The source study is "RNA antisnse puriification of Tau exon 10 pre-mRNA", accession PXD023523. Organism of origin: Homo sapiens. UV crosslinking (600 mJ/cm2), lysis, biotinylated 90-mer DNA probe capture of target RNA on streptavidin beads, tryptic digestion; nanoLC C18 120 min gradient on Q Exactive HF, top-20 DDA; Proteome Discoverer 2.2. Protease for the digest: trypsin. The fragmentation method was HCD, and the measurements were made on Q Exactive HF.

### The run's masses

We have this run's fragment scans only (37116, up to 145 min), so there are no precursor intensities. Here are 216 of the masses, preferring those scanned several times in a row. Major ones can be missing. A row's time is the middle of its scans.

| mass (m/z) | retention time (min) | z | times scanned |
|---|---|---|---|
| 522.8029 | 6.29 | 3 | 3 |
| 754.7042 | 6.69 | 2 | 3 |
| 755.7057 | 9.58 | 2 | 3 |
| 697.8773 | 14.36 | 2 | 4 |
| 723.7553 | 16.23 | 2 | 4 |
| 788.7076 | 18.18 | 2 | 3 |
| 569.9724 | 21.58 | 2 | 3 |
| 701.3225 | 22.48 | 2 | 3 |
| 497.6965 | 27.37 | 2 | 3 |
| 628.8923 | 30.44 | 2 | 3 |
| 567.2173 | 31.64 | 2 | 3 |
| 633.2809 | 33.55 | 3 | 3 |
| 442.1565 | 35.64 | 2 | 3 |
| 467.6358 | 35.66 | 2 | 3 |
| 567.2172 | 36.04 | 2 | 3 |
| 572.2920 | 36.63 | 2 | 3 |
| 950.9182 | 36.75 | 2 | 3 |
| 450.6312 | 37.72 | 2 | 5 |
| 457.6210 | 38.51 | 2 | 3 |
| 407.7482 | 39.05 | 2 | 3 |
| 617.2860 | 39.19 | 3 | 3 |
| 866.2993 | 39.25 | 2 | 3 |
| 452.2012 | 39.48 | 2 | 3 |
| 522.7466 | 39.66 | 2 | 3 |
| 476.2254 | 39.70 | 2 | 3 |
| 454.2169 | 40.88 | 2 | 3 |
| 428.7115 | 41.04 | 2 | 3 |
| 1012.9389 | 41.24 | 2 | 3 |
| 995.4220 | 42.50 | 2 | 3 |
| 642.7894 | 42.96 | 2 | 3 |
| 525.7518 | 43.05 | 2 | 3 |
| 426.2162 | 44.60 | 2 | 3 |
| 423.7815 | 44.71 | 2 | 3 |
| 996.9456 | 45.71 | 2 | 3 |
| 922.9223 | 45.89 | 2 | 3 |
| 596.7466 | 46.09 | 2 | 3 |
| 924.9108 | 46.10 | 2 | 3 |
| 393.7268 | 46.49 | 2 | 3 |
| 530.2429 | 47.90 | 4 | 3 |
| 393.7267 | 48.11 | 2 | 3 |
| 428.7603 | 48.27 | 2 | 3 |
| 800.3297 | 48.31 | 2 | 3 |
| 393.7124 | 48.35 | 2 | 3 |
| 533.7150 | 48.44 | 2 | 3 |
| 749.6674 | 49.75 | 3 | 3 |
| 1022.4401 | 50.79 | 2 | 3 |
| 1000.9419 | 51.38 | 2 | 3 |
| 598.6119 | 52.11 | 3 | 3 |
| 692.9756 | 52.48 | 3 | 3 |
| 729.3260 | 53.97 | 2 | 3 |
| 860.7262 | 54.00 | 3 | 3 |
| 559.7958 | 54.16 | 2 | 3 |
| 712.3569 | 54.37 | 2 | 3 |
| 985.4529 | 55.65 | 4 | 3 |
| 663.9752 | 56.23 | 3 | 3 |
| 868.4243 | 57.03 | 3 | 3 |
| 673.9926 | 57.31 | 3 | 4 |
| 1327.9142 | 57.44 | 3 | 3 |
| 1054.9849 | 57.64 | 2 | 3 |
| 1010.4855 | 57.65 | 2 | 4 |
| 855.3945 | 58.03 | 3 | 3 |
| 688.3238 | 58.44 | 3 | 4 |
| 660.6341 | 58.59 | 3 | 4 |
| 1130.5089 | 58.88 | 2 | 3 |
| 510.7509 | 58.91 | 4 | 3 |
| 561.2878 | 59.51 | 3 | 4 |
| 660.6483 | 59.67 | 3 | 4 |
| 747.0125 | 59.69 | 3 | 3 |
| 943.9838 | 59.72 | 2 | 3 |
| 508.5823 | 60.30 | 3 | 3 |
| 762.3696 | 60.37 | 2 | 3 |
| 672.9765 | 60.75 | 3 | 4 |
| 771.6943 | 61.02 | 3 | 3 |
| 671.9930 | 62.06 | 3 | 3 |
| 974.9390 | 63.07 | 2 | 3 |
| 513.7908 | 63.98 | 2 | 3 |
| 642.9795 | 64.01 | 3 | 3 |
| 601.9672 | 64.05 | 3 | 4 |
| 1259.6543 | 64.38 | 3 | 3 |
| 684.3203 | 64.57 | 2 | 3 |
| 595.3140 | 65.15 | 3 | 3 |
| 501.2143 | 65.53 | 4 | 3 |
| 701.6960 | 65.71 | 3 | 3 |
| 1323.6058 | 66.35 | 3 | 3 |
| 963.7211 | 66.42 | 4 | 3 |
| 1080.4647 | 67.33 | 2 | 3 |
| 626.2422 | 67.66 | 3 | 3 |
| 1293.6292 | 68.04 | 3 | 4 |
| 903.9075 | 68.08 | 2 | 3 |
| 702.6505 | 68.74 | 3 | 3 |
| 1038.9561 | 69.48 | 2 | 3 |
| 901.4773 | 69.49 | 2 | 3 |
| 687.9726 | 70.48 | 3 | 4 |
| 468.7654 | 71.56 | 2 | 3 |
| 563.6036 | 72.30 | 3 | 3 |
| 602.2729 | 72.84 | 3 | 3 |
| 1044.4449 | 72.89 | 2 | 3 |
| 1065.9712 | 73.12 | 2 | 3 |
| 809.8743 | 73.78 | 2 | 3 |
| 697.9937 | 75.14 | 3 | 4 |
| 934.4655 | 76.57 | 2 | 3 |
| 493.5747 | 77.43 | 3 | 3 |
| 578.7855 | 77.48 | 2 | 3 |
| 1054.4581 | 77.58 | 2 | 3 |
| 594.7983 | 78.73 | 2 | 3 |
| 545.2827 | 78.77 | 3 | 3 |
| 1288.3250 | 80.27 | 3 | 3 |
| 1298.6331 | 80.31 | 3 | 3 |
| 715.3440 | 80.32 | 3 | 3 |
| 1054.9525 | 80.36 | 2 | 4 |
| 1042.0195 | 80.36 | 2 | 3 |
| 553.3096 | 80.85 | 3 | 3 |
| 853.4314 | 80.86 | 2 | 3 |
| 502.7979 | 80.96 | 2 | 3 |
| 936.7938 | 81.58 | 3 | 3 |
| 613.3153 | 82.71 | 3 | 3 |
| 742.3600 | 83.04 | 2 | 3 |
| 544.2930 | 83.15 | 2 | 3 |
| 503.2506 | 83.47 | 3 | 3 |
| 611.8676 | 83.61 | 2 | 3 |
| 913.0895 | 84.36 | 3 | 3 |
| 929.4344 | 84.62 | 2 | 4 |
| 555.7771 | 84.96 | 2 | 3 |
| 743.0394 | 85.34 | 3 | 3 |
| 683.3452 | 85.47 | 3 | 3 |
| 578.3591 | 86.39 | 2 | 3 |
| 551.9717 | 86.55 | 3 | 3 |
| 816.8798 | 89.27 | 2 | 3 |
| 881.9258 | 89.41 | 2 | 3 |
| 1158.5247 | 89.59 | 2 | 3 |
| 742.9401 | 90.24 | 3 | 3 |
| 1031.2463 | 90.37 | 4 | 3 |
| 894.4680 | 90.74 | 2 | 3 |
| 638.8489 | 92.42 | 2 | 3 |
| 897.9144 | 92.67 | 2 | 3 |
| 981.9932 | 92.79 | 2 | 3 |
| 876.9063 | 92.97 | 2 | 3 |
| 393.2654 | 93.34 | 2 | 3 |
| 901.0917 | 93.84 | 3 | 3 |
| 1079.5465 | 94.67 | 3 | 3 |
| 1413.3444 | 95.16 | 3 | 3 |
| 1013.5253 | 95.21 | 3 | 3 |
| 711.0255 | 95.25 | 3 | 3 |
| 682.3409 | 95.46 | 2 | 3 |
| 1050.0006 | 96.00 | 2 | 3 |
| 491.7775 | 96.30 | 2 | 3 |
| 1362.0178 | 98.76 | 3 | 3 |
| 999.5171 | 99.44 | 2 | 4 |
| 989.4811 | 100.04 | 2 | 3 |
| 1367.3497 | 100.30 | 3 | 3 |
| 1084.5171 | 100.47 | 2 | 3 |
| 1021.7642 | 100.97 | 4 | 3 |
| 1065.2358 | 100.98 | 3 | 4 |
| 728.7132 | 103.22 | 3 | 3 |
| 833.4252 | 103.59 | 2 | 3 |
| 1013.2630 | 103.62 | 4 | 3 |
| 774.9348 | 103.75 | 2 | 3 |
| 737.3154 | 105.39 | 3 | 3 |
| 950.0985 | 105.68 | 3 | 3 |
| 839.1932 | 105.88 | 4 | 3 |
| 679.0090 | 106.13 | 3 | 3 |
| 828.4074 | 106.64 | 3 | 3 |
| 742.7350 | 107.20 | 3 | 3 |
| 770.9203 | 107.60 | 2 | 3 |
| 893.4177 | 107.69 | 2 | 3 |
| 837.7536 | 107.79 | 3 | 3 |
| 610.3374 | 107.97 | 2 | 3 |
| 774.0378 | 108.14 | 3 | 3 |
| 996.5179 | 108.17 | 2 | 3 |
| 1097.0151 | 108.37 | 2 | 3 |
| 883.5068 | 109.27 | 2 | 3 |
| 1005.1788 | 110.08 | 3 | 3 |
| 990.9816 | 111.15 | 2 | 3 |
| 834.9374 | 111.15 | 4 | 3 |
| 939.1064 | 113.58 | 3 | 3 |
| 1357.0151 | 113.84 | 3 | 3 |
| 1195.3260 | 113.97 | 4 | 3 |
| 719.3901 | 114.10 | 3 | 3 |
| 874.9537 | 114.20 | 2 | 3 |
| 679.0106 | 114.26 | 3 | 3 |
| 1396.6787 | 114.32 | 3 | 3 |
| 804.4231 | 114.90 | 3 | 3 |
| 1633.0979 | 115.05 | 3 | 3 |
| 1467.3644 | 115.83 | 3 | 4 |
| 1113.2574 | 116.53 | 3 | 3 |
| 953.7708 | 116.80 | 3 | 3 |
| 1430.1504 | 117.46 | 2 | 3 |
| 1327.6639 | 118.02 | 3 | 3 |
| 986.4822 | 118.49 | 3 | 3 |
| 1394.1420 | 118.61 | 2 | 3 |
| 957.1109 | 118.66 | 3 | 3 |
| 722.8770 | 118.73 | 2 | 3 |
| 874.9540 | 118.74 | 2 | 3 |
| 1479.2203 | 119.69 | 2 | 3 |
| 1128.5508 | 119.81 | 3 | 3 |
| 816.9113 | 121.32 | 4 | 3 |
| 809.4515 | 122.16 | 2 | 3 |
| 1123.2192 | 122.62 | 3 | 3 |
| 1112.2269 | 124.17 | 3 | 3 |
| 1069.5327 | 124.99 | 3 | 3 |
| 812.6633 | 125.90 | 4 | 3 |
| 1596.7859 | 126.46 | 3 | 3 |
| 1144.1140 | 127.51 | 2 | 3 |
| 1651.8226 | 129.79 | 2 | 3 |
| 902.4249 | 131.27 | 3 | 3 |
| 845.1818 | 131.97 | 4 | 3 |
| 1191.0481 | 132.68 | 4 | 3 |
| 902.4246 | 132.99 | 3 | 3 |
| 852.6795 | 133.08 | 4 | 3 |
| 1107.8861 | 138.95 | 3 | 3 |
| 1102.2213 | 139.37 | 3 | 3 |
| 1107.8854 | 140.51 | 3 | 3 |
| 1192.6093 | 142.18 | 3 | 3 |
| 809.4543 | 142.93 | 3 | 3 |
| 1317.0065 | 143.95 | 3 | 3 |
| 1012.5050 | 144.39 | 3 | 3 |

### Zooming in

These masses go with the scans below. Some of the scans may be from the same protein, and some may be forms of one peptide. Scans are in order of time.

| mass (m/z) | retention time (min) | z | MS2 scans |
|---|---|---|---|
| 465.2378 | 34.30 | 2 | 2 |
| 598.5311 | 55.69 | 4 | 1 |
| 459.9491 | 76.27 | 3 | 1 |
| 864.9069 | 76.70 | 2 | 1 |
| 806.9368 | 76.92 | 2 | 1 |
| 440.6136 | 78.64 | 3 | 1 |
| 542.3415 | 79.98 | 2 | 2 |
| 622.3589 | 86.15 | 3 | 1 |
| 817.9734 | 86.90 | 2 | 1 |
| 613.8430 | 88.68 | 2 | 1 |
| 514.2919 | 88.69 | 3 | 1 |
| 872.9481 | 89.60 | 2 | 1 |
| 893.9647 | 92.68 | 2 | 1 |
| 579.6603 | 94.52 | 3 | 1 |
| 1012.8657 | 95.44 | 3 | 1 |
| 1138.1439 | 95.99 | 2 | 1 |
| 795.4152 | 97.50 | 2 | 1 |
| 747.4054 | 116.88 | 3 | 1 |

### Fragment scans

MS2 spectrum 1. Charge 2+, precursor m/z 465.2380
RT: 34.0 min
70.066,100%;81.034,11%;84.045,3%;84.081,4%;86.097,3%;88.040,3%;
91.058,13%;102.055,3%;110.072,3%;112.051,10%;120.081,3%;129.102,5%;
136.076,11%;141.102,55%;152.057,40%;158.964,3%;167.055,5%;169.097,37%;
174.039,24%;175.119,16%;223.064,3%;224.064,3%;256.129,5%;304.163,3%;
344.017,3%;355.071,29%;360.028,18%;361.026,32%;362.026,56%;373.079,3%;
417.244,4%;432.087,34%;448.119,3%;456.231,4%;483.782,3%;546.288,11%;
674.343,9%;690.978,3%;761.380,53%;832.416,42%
Best hit: PASQEIER
Confidence: 99%
Could also be: nothing close
Protein: Aconitate hydratase, mitochondrial (ACO2, Q99798)
Explained peaks: y1 (175.119), y2 (304.163), y3 (417.244), y4 (546.288), y5 (674.343), y6 (761.380), y7 (832.416), b2 (169.097), b3 (256.129), a2 (141.102), precursor-H2O++ (456.231), Imm-P (70.066), Imm-E-H2O (84.045), Imm-L/I (86.097), Imm-E (102.055)

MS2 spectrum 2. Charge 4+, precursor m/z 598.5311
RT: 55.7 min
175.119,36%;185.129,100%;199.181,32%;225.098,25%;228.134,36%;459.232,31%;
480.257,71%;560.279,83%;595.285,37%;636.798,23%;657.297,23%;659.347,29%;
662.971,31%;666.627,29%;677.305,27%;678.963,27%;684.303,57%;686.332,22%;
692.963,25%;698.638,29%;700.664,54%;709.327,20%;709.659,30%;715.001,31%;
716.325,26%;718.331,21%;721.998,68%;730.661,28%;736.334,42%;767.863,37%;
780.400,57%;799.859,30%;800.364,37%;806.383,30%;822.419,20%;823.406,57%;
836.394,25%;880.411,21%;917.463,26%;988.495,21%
Best hit: none found

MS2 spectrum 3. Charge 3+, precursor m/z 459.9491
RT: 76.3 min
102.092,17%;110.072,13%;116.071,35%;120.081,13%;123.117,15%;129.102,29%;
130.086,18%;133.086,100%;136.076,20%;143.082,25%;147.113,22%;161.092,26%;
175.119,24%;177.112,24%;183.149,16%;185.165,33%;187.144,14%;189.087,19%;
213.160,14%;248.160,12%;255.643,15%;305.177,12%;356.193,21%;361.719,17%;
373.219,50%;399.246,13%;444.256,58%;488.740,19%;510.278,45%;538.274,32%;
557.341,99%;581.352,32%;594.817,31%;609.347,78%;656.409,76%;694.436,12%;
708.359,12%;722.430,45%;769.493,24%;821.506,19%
Best hit: GRAPQVLVLAPTR
Confidence: 99%
Could also be: nothing close
Protein: Nucleolar RNA helicase 2 (DDX21, Q9NR30)
Explained peaks: y1 (175.119), y3 (373.219), y4 (444.256), y5 (557.341), y6 (656.409), y7 (769.493), b5 (510.278), b5++ (255.643), b6 (609.347), b6++ (305.177), b7 (722.430), b7++ (361.719), b8 (821.506), y3-NH3 (356.193), a6 (581.352), a7 (694.436), internal VL-CO (185.165), internal VL (213.160)

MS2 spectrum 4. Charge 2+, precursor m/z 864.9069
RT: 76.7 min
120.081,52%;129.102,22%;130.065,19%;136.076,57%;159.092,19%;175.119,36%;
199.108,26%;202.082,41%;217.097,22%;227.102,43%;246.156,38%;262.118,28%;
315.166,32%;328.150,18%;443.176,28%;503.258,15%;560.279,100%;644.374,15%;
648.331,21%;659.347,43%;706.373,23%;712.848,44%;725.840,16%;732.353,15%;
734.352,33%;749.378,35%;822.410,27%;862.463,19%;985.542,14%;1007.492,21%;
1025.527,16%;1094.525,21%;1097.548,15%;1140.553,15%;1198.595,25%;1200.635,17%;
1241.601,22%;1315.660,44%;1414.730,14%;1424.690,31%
Best hit: FNPETDYLTGTDGK[Carbamyl]K
Confidence: 85%
Could also be: nothing close
Protein: Aconitate hydratase, mitochondrial (ACO2, Q99798)
Explained peaks: y6 (648.331), y7 (749.378), y8 (862.463), y9 (1025.527), y10 (1140.553), y11 (1241.601), y13++ (734.352), b2 (262.118), y1-H2O (129.102), y7-NH3 (732.353), y13-NH3++ (725.840), internal PET (328.150), internal PETD (443.176), Imm-F (120.081), Imm-Y (136.076)

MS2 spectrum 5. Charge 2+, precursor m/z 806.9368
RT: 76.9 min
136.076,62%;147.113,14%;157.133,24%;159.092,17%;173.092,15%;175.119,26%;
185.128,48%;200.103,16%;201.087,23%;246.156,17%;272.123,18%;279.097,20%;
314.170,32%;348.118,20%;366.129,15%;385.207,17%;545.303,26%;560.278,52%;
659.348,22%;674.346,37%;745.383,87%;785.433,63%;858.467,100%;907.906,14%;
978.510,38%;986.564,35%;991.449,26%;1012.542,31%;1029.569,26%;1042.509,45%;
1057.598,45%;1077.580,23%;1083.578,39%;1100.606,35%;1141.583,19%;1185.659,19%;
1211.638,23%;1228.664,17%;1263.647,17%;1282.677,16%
Best hit: IAEAQAK[Carbamyl]LAEEQLR
Confidence: 90%
Could also be: nothing close
Protein: Arginine and glutamate-rich protein 1 (ARGLU1, Q9NWB6)
Explained peaks: y1 (175.119), y4 (545.303), y5 (674.346), y6 (745.383), y7 (858.467), y8 (1029.569), y9 (1100.606), y10 (1228.664), b2 (185.128), b3 (314.170), b4 (385.207), y8-NH3 (1012.542), y9-NH3 (1083.578), y10-NH3 (1211.638), y11-NH3 (1282.677), a2 (157.133), internal AE-CO (173.092), internal AQ (200.103), internal AE (201.087), internal AEA (272.123)

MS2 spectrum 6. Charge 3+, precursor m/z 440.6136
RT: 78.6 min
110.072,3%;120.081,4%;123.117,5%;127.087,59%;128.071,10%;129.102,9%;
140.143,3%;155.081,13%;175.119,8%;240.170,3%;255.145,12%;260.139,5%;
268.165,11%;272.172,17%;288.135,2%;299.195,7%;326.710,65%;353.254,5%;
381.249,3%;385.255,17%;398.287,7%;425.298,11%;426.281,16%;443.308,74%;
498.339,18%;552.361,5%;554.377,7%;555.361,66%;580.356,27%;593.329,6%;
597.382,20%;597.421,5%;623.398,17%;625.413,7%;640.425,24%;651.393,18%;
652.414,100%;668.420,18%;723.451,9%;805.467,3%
Best hit: RVGLK[Carbamyl]APGIIPR
Confidence: 85%
Could also be: nothing close
Protein: ATP synthase F(1) complex subunit alpha, mitochondrial (ATP5F1A, P25705)
Explained peaks: y1 (175.119), y2 (272.172), y3 (385.255), y4 (498.339), y5 (555.361), y6 (652.414), y6++ (326.710), y7 (723.451), b4 (426.281), b5 (597.382), b5++ (299.195), b6 (668.420), y2-NH3 (255.145), b2-NH3++ (120.081), b5-NH3 (580.356), b6-NH3 (651.393), b8-NH3 (805.467), a4 (398.287), a6 (640.425), internal PG-CO (127.087), internal PG (155.081), internal PGI (268.165), internal PGII (381.249)

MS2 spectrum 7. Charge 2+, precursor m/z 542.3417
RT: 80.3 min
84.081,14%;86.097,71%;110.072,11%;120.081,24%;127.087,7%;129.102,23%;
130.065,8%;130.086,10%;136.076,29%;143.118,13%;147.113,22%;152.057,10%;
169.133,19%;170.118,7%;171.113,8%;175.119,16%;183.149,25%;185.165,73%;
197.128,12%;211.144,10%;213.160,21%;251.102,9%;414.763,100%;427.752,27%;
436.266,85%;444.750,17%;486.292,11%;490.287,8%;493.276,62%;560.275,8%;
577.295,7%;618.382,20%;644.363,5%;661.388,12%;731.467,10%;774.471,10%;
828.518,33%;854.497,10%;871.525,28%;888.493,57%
Best hit: LVPLK[Carbamyl]ETIK
Confidence: 90%
Could also be: nothing close
Protein: ATP synthase F(1) complex subunit beta, mitochondrial (ATP5F1B, P06576)
Explained peaks: y1 (147.113), y4 (490.287), y5 (661.388), y6 (774.471), y7 (871.525), y7++ (436.266), b2 (213.160), y1-H2O (129.102), y1-NH3 (130.086), y5-NH3 (644.363), y7-NH3 (854.497), y7-NH3++ (427.752), a2 (185.165), internal VP-CO (169.133), internal PL-CO (183.149), internal VP (197.128), internal PL (211.144), Imm-K-NH3 (84.081), Imm-L/I (86.097)

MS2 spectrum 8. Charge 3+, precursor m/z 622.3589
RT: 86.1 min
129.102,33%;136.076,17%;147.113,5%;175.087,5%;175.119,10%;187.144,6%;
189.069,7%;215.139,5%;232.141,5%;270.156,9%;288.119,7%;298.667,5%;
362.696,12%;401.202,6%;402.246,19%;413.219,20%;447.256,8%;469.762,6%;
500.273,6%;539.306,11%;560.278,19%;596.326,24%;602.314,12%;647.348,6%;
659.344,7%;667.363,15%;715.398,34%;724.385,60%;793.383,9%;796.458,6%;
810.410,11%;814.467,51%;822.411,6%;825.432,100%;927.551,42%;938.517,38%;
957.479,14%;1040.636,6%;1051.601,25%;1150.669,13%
Best hit: KSVTGEIVLITGAGHGIGR
Confidence: 99%
Could also be: nothing close
Protein: Estradiol 17-beta-dehydrogenase 11 (HSD17B11, Q8NBQ5)
Explained peaks: y1 (175.119), y2 (232.141), y4 (402.246), y5 (539.306), y5++ (270.156), y6 (596.326), y6++ (298.667), y7 (667.363), y8 (724.385), y8++ (362.696), y9 (825.432), y9++ (413.219), y10 (938.517), y10++ (469.762), y11 (1051.601), y12 (1150.669), b6 (602.314), b7 (715.398), b8 (814.467), b9 (927.551), b10 (1040.636), b8-H2O (796.458), internal IT-CO (187.144), internal IT (215.139), internal TGE (288.119), internal TGEI (401.202)

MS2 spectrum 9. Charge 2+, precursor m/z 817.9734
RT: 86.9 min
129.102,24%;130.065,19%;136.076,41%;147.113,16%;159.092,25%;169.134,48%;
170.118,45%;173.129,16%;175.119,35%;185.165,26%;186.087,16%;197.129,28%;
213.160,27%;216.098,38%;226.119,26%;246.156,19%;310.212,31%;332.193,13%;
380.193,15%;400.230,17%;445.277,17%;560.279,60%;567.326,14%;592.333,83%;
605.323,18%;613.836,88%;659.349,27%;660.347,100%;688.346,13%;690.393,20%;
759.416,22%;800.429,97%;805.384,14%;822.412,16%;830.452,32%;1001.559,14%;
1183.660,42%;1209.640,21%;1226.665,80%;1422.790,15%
Best hit: VLPVPQK[Carbamyl]AVPYPQR
Confidence: 90%
Could also be: nothing close
Protein: Beta-casein (CSN2, P02666, Bos taurus), a common contaminant
Explained peaks: y1 (175.119), y3 (400.230), y5 (660.347), y6 (759.416), y7 (830.452), y8 (1001.559), y10 (1226.665), y10++ (613.836), y12 (1422.790), b2 (213.160), b3 (310.212), y10-NH3 (1209.640), y10-NH3++ (605.323), a2 (185.165), internal PV-CO (169.134), internal PV (197.129), internal PQ (226.119), internal PQK[Carbamyl]AV (567.326), Imm-Y (136.076)

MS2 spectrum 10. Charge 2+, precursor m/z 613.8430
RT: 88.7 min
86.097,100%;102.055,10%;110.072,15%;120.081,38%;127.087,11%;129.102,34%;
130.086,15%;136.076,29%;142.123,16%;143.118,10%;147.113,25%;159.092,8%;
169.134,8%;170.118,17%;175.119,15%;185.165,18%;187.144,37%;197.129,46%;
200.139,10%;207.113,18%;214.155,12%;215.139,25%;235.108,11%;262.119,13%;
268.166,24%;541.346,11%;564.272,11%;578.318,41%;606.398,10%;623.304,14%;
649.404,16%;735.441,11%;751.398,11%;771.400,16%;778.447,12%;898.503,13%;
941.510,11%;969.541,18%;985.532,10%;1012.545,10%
Best hit: LTAYEFAK[Carbamyl]LK
Confidence: 90%
Could also be: nothing close
Protein: Estradiol 17-beta-dehydrogenase 11 (HSD17B11, Q8NBQ5)
Explained peaks: y1 (147.113), y5 (649.404), y6 (778.447), y7 (941.510), y8 (1012.545), b2 (215.139), y1-H2O (129.102), y1-NH3 (130.086), b2-H2O (197.129), b3-H2O (268.166), a2 (187.144), internal AY-CO (207.113), internal AY (235.108), Imm-L/I (86.097), Imm-E (102.055), Imm-F (120.081), Imm-Y (136.076)

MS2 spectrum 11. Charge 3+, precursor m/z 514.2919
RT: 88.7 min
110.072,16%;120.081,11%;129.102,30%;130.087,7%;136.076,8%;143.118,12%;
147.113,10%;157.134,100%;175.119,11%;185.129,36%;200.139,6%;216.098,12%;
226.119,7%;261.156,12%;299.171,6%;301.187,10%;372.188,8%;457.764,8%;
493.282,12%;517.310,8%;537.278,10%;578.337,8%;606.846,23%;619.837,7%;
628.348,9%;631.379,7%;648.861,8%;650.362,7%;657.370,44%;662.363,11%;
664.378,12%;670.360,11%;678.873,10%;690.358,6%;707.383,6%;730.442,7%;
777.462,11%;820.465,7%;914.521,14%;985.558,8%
Best hit: no reliable match

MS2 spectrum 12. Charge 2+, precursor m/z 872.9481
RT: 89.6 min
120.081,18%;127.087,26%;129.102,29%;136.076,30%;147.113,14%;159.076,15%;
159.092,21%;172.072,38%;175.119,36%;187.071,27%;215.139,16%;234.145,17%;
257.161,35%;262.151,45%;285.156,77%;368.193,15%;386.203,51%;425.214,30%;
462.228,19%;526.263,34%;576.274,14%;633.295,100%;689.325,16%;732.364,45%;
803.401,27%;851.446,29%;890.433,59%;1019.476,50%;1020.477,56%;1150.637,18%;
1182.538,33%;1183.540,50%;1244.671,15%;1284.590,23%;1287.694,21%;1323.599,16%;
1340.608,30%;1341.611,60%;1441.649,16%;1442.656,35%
Best hit: DNGK[Carbamyl]HALIIYDDLSK
Confidence: 30%
Could also be: [Carbamyl]-DNGKHALIIYDDLSK (5%)
The doubt is over which residue is modified.
Protein: ATP synthase F(1) complex subunit alpha, mitochondrial (ATP5F1A, P25705), if the peptide is right
Explained peaks for the first candidate: y1 (147.113), y2 (234.145), y10 (1150.637), y11 (1287.694), y1-H2O (129.102), Imm-Y (136.076)

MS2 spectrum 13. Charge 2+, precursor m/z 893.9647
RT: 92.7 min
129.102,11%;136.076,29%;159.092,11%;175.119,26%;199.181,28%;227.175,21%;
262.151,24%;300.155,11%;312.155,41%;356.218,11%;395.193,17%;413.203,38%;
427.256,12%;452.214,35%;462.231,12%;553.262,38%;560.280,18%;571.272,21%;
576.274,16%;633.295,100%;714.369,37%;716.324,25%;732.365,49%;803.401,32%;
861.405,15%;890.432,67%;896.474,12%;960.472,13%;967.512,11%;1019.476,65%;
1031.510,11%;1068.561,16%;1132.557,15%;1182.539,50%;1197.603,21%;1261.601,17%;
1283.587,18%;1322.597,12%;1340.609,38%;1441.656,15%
Best hit: LIEAVETAVM[Oxidation]PQWQR
Confidence: 99%
Could also be: nothing close
Protein: Alanine--tRNA ligase, mitochondrial (AARS2, Q5JTZ9)
Explained peaks: y1 (175.119), y5 (714.369), y6 (861.405), y7 (960.472), y8 (1031.510), y9 (1132.557), y10 (1261.601), b2 (227.175), b3 (356.218), b4 (427.256), y7-CH4SO (896.474), y8-CH4SO (967.512), y9-CH4SO (1068.561), y10-CH4SO (1197.603), a2 (199.181), internal EAV (300.155), Imm-W (159.092)

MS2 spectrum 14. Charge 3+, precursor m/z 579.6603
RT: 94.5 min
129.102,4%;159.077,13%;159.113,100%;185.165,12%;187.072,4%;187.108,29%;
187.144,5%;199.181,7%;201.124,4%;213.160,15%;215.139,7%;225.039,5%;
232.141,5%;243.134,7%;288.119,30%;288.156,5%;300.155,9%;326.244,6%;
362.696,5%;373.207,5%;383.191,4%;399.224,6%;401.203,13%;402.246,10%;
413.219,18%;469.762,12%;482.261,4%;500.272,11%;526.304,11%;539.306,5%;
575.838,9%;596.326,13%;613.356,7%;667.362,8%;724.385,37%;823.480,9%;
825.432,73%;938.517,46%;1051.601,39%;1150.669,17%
Against scan 8, the neutral mass is about 128.10 Da lighter. Shared peaks include that scan's y8, y8++, y9, y9++, y10, y10++, y11 and y12.
Best hit: SVTGEIVLITGAGHGIGR
Confidence: 99%
Could also be: nothing close
Protein: Estradiol 17-beta-dehydrogenase 11 (HSD17B11, Q8NBQ5)
Explained peaks: y2 (232.141), y4 (402.246), y5 (539.306), y6 (596.326), y7 (667.362), y8 (724.385), y8++ (362.696), y9 (825.432), y9++ (413.219), y10 (938.517), y10++ (469.762), y11 (1051.601), y11++ (526.304), y12 (1150.669), y12++ (575.838), b2 (187.108), b3 (288.156), a2 (159.113), internal TG (159.077), internal IV-CO (185.165), internal GE (187.072), internal IT-CO (187.144), internal VT (201.124), internal IV (213.160), internal IT (215.139), internal EI (243.134), internal TGE (288.119), internal GEI (300.155), internal IVL (326.244), internal GEIV (399.224), internal TGEI (401.203)

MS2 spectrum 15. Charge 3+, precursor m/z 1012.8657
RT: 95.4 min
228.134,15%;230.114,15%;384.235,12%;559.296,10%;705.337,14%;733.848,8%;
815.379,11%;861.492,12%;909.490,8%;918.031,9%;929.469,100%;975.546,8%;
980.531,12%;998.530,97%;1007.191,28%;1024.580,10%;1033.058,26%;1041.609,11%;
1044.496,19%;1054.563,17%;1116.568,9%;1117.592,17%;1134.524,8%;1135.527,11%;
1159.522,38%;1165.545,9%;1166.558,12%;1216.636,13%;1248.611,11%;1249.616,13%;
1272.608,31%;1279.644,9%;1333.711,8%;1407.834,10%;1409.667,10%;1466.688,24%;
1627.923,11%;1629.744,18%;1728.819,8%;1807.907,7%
Best hit: LNRPLTLSEK[Carbamyl]IVYGHLDDPASQEIER
Confidence: 40%
Could also be: nothing close
Protein: Aconitate hydratase, mitochondrial (ACO2, Q99798), if the peptide is right
Explained peaks: y8 (929.469), y9 (1044.496), y10 (1159.522), y11 (1272.608), y12 (1409.667), y12++ (705.337), y13 (1466.688), y13++ (733.848), y14 (1629.744), y14++ (815.379), y15 (1728.819), b2 (228.134), b3 (384.235), b9 (1024.580), b12 (1407.834), b14 (1627.923), b18++ (1054.563), precursor-NH3+++ (1007.191)

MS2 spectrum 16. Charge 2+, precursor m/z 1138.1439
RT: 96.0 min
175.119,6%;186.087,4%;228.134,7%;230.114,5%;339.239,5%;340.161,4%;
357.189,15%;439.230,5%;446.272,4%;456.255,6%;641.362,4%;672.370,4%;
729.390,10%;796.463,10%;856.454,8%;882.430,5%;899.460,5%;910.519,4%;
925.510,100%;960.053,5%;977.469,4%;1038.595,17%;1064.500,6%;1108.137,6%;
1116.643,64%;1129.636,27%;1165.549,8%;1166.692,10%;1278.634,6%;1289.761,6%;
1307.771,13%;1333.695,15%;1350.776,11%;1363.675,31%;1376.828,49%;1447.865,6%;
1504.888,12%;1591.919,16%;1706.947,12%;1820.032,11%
Best hit: GQK[Carbamyl]VLDSGAPIKIPVGPETLGR
Confidence: 80%
Could also be: [Carbamyl]-GQKVLDSGAPIKIPVGPETLGR (5%)
The doubt is over which residue is modified.
Protein: ATP synthase F(1) complex subunit beta, mitochondrial (ATP5F1B, P06576)
Explained peaks for the first candidate: y1 (175.119), y4 (446.272), y6 (672.370), y7 (729.390), y9 (925.510), y10 (1038.595), y11 (1166.692), y13 (1376.828), y14 (1447.865), y15 (1504.888), y16 (1591.919), y16++ (796.463), y17 (1706.947), y18 (1820.032), y18++ (910.519), y19++ (960.053), b2 (186.087), b3 (357.189), b4 (456.255), b9 (899.460), b13 (1350.776), b3-NH3 (340.161), b4-NH3 (439.230), b9-NH3 (882.430), precursor-NH3++ (1129.636), internal PIK (339.239)

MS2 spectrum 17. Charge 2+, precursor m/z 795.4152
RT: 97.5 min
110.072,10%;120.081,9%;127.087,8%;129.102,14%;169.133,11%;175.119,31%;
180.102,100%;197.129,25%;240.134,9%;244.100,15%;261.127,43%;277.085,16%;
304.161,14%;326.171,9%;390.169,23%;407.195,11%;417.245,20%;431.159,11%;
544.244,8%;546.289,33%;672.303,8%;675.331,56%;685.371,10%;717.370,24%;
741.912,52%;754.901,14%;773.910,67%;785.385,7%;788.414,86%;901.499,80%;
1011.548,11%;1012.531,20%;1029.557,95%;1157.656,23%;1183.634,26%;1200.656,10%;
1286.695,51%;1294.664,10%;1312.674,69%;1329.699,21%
Best hit: IM[Oxidation]EK[Carbamyl]QLLEELER
Confidence: 90%
Could also be: nothing close
Protein: Arginine and glutamate-rich protein 1 (ARGLU1, Q9NWB6)
Explained peaks: y1 (175.119), y2 (304.161), y3 (417.245), y4 (546.289), y5 (675.331), y6 (788.414), y7 (901.499), y8 (1029.557), y9 (1200.656), y10 (1329.699), b2 (261.127), b3 (390.169), y8-H2O (1011.548), y8-NH3 (1012.531), y9-NH3 (1183.634), y10-NH3 (1312.674), b2-CH4SO (197.129), b3-CH4SO (326.171), b4-NH3 (544.244), b5-NH3 (672.303), b6-NH3 (785.385), internal M[Oxidation]E (277.085)

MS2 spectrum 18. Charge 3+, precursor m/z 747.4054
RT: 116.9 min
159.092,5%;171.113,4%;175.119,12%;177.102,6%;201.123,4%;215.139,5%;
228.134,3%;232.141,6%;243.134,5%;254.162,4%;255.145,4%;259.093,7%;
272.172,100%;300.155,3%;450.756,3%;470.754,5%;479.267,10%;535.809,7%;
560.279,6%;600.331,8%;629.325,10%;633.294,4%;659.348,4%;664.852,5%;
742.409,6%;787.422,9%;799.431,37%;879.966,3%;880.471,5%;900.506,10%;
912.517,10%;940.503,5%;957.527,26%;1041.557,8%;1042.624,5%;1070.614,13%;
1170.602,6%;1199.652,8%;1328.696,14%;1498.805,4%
Best hit: RPFTK[Carbamyl]NLGLEELGIELDPR
Confidence: 80%
Could also be: [Carbamyl]-RPFTKNLGLEELGIELDPR (5%)
The doubt is over which residue is modified.
Protein: Dihydrolipoyl dehydrogenase, mitochondrial (DLD, P09622)
Explained peaks for the first candidate: y1 (175.119), y2 (272.172), y5 (629.325), y6 (742.409), y7 (799.431), y8 (912.517), y9 (1041.557), y10 (1170.602), b2 (254.162), b6 (787.422), b7 (900.506), b7++ (450.756), b8 (957.527), b8++ (479.267), b9 (1070.614), b9++ (535.809), b10 (1199.652), b10++ (600.331), b11 (1328.696), b11++ (664.852), b13 (1498.805), y2-NH3 (255.145), b8-NH3 (940.503), b8-NH3++ (470.754), internal LG (171.113), internal LE-CO (215.139), internal NL (228.134), internal LE (243.134), internal EE (259.093), internal GLE (300.155)

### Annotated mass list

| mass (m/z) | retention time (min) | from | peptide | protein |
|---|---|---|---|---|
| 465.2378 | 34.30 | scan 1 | PASQEIER | ACO2 |
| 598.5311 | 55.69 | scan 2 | unknown | - |
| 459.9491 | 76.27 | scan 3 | GRAPQVLVLAPTR | DDX21 |
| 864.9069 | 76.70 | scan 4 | FNPETDYLTGTDGK[Carbamyl]K | ACO2 |
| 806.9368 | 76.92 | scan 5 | IAEAQAK[Carbamyl]LAEEQLR | ARGLU1 |
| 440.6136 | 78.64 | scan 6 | RVGLK[Carbamyl]APGIIPR | ATP5F1A |
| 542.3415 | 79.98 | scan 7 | LVPLK[Carbamyl]ETIK | ATP5F1B |
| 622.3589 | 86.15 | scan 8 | KSVTGEIVLITGAGHGIGR | HSD17B11 |
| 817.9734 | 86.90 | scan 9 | VLPVPQK[Carbamyl]AVPYPQR | CSN2 of Bos taurus, a contaminant |
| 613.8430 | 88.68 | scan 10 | LTAYEFAK[Carbamyl]LK | HSD17B11 |
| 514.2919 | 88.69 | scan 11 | unknown | - |
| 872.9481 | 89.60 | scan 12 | DNGK[Carbamyl]HALIIYDDLSK (only a guess) | ATP5F1A, if the peptide is right |
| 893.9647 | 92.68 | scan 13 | LIEAVETAVM[Oxidation]PQWQR | AARS2 |
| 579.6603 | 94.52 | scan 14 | SVTGEIVLITGAGHGIGR | HSD17B11 |
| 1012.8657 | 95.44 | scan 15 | LNRPLTLSEK[Carbamyl]IVYGHLDDPASQEIER (only a guess) | ACO2, if the peptide is right |
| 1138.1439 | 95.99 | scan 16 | GQK[Carbamyl]VLDSGAPIKIPVGPETLGR (site uncertain) | ATP5F1B |
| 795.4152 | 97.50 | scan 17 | IM[Oxidation]EK[Carbamyl]QLLEELER | ARGLU1 |
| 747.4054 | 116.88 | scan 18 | RPFTK[Carbamyl]NLGLEELGIELDPR (site uncertain) | DLD |

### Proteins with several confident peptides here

- Scans 1 and 4: 2 peptides of Aconitate hydratase, mitochondrial (ACO2, Q99798). These scans cover residues 77-84 and 507-521 of its 780 residues. Scan 15 may belong here too.
- Scans 5 and 17: 2 peptides of Arginine and glutamate-rich protein 1 (ARGLU1, Q9NWB6). These scans cover residues 167-178 and 212-225 of its 273 residues.
- Scans 7 and 16: 2 peptides of ATP synthase F(1) complex subunit beta, mitochondrial (ATP5F1B, P06576). These scans cover residues 122-143 and 481-489 of its 529 residues.
- Scans 8, 10 and 14: 3 peptides of Estradiol 17-beta-dehydrogenase 11 (HSD17B11, Q8NBQ5). These scans cover residues 32-60 of its 300 residues.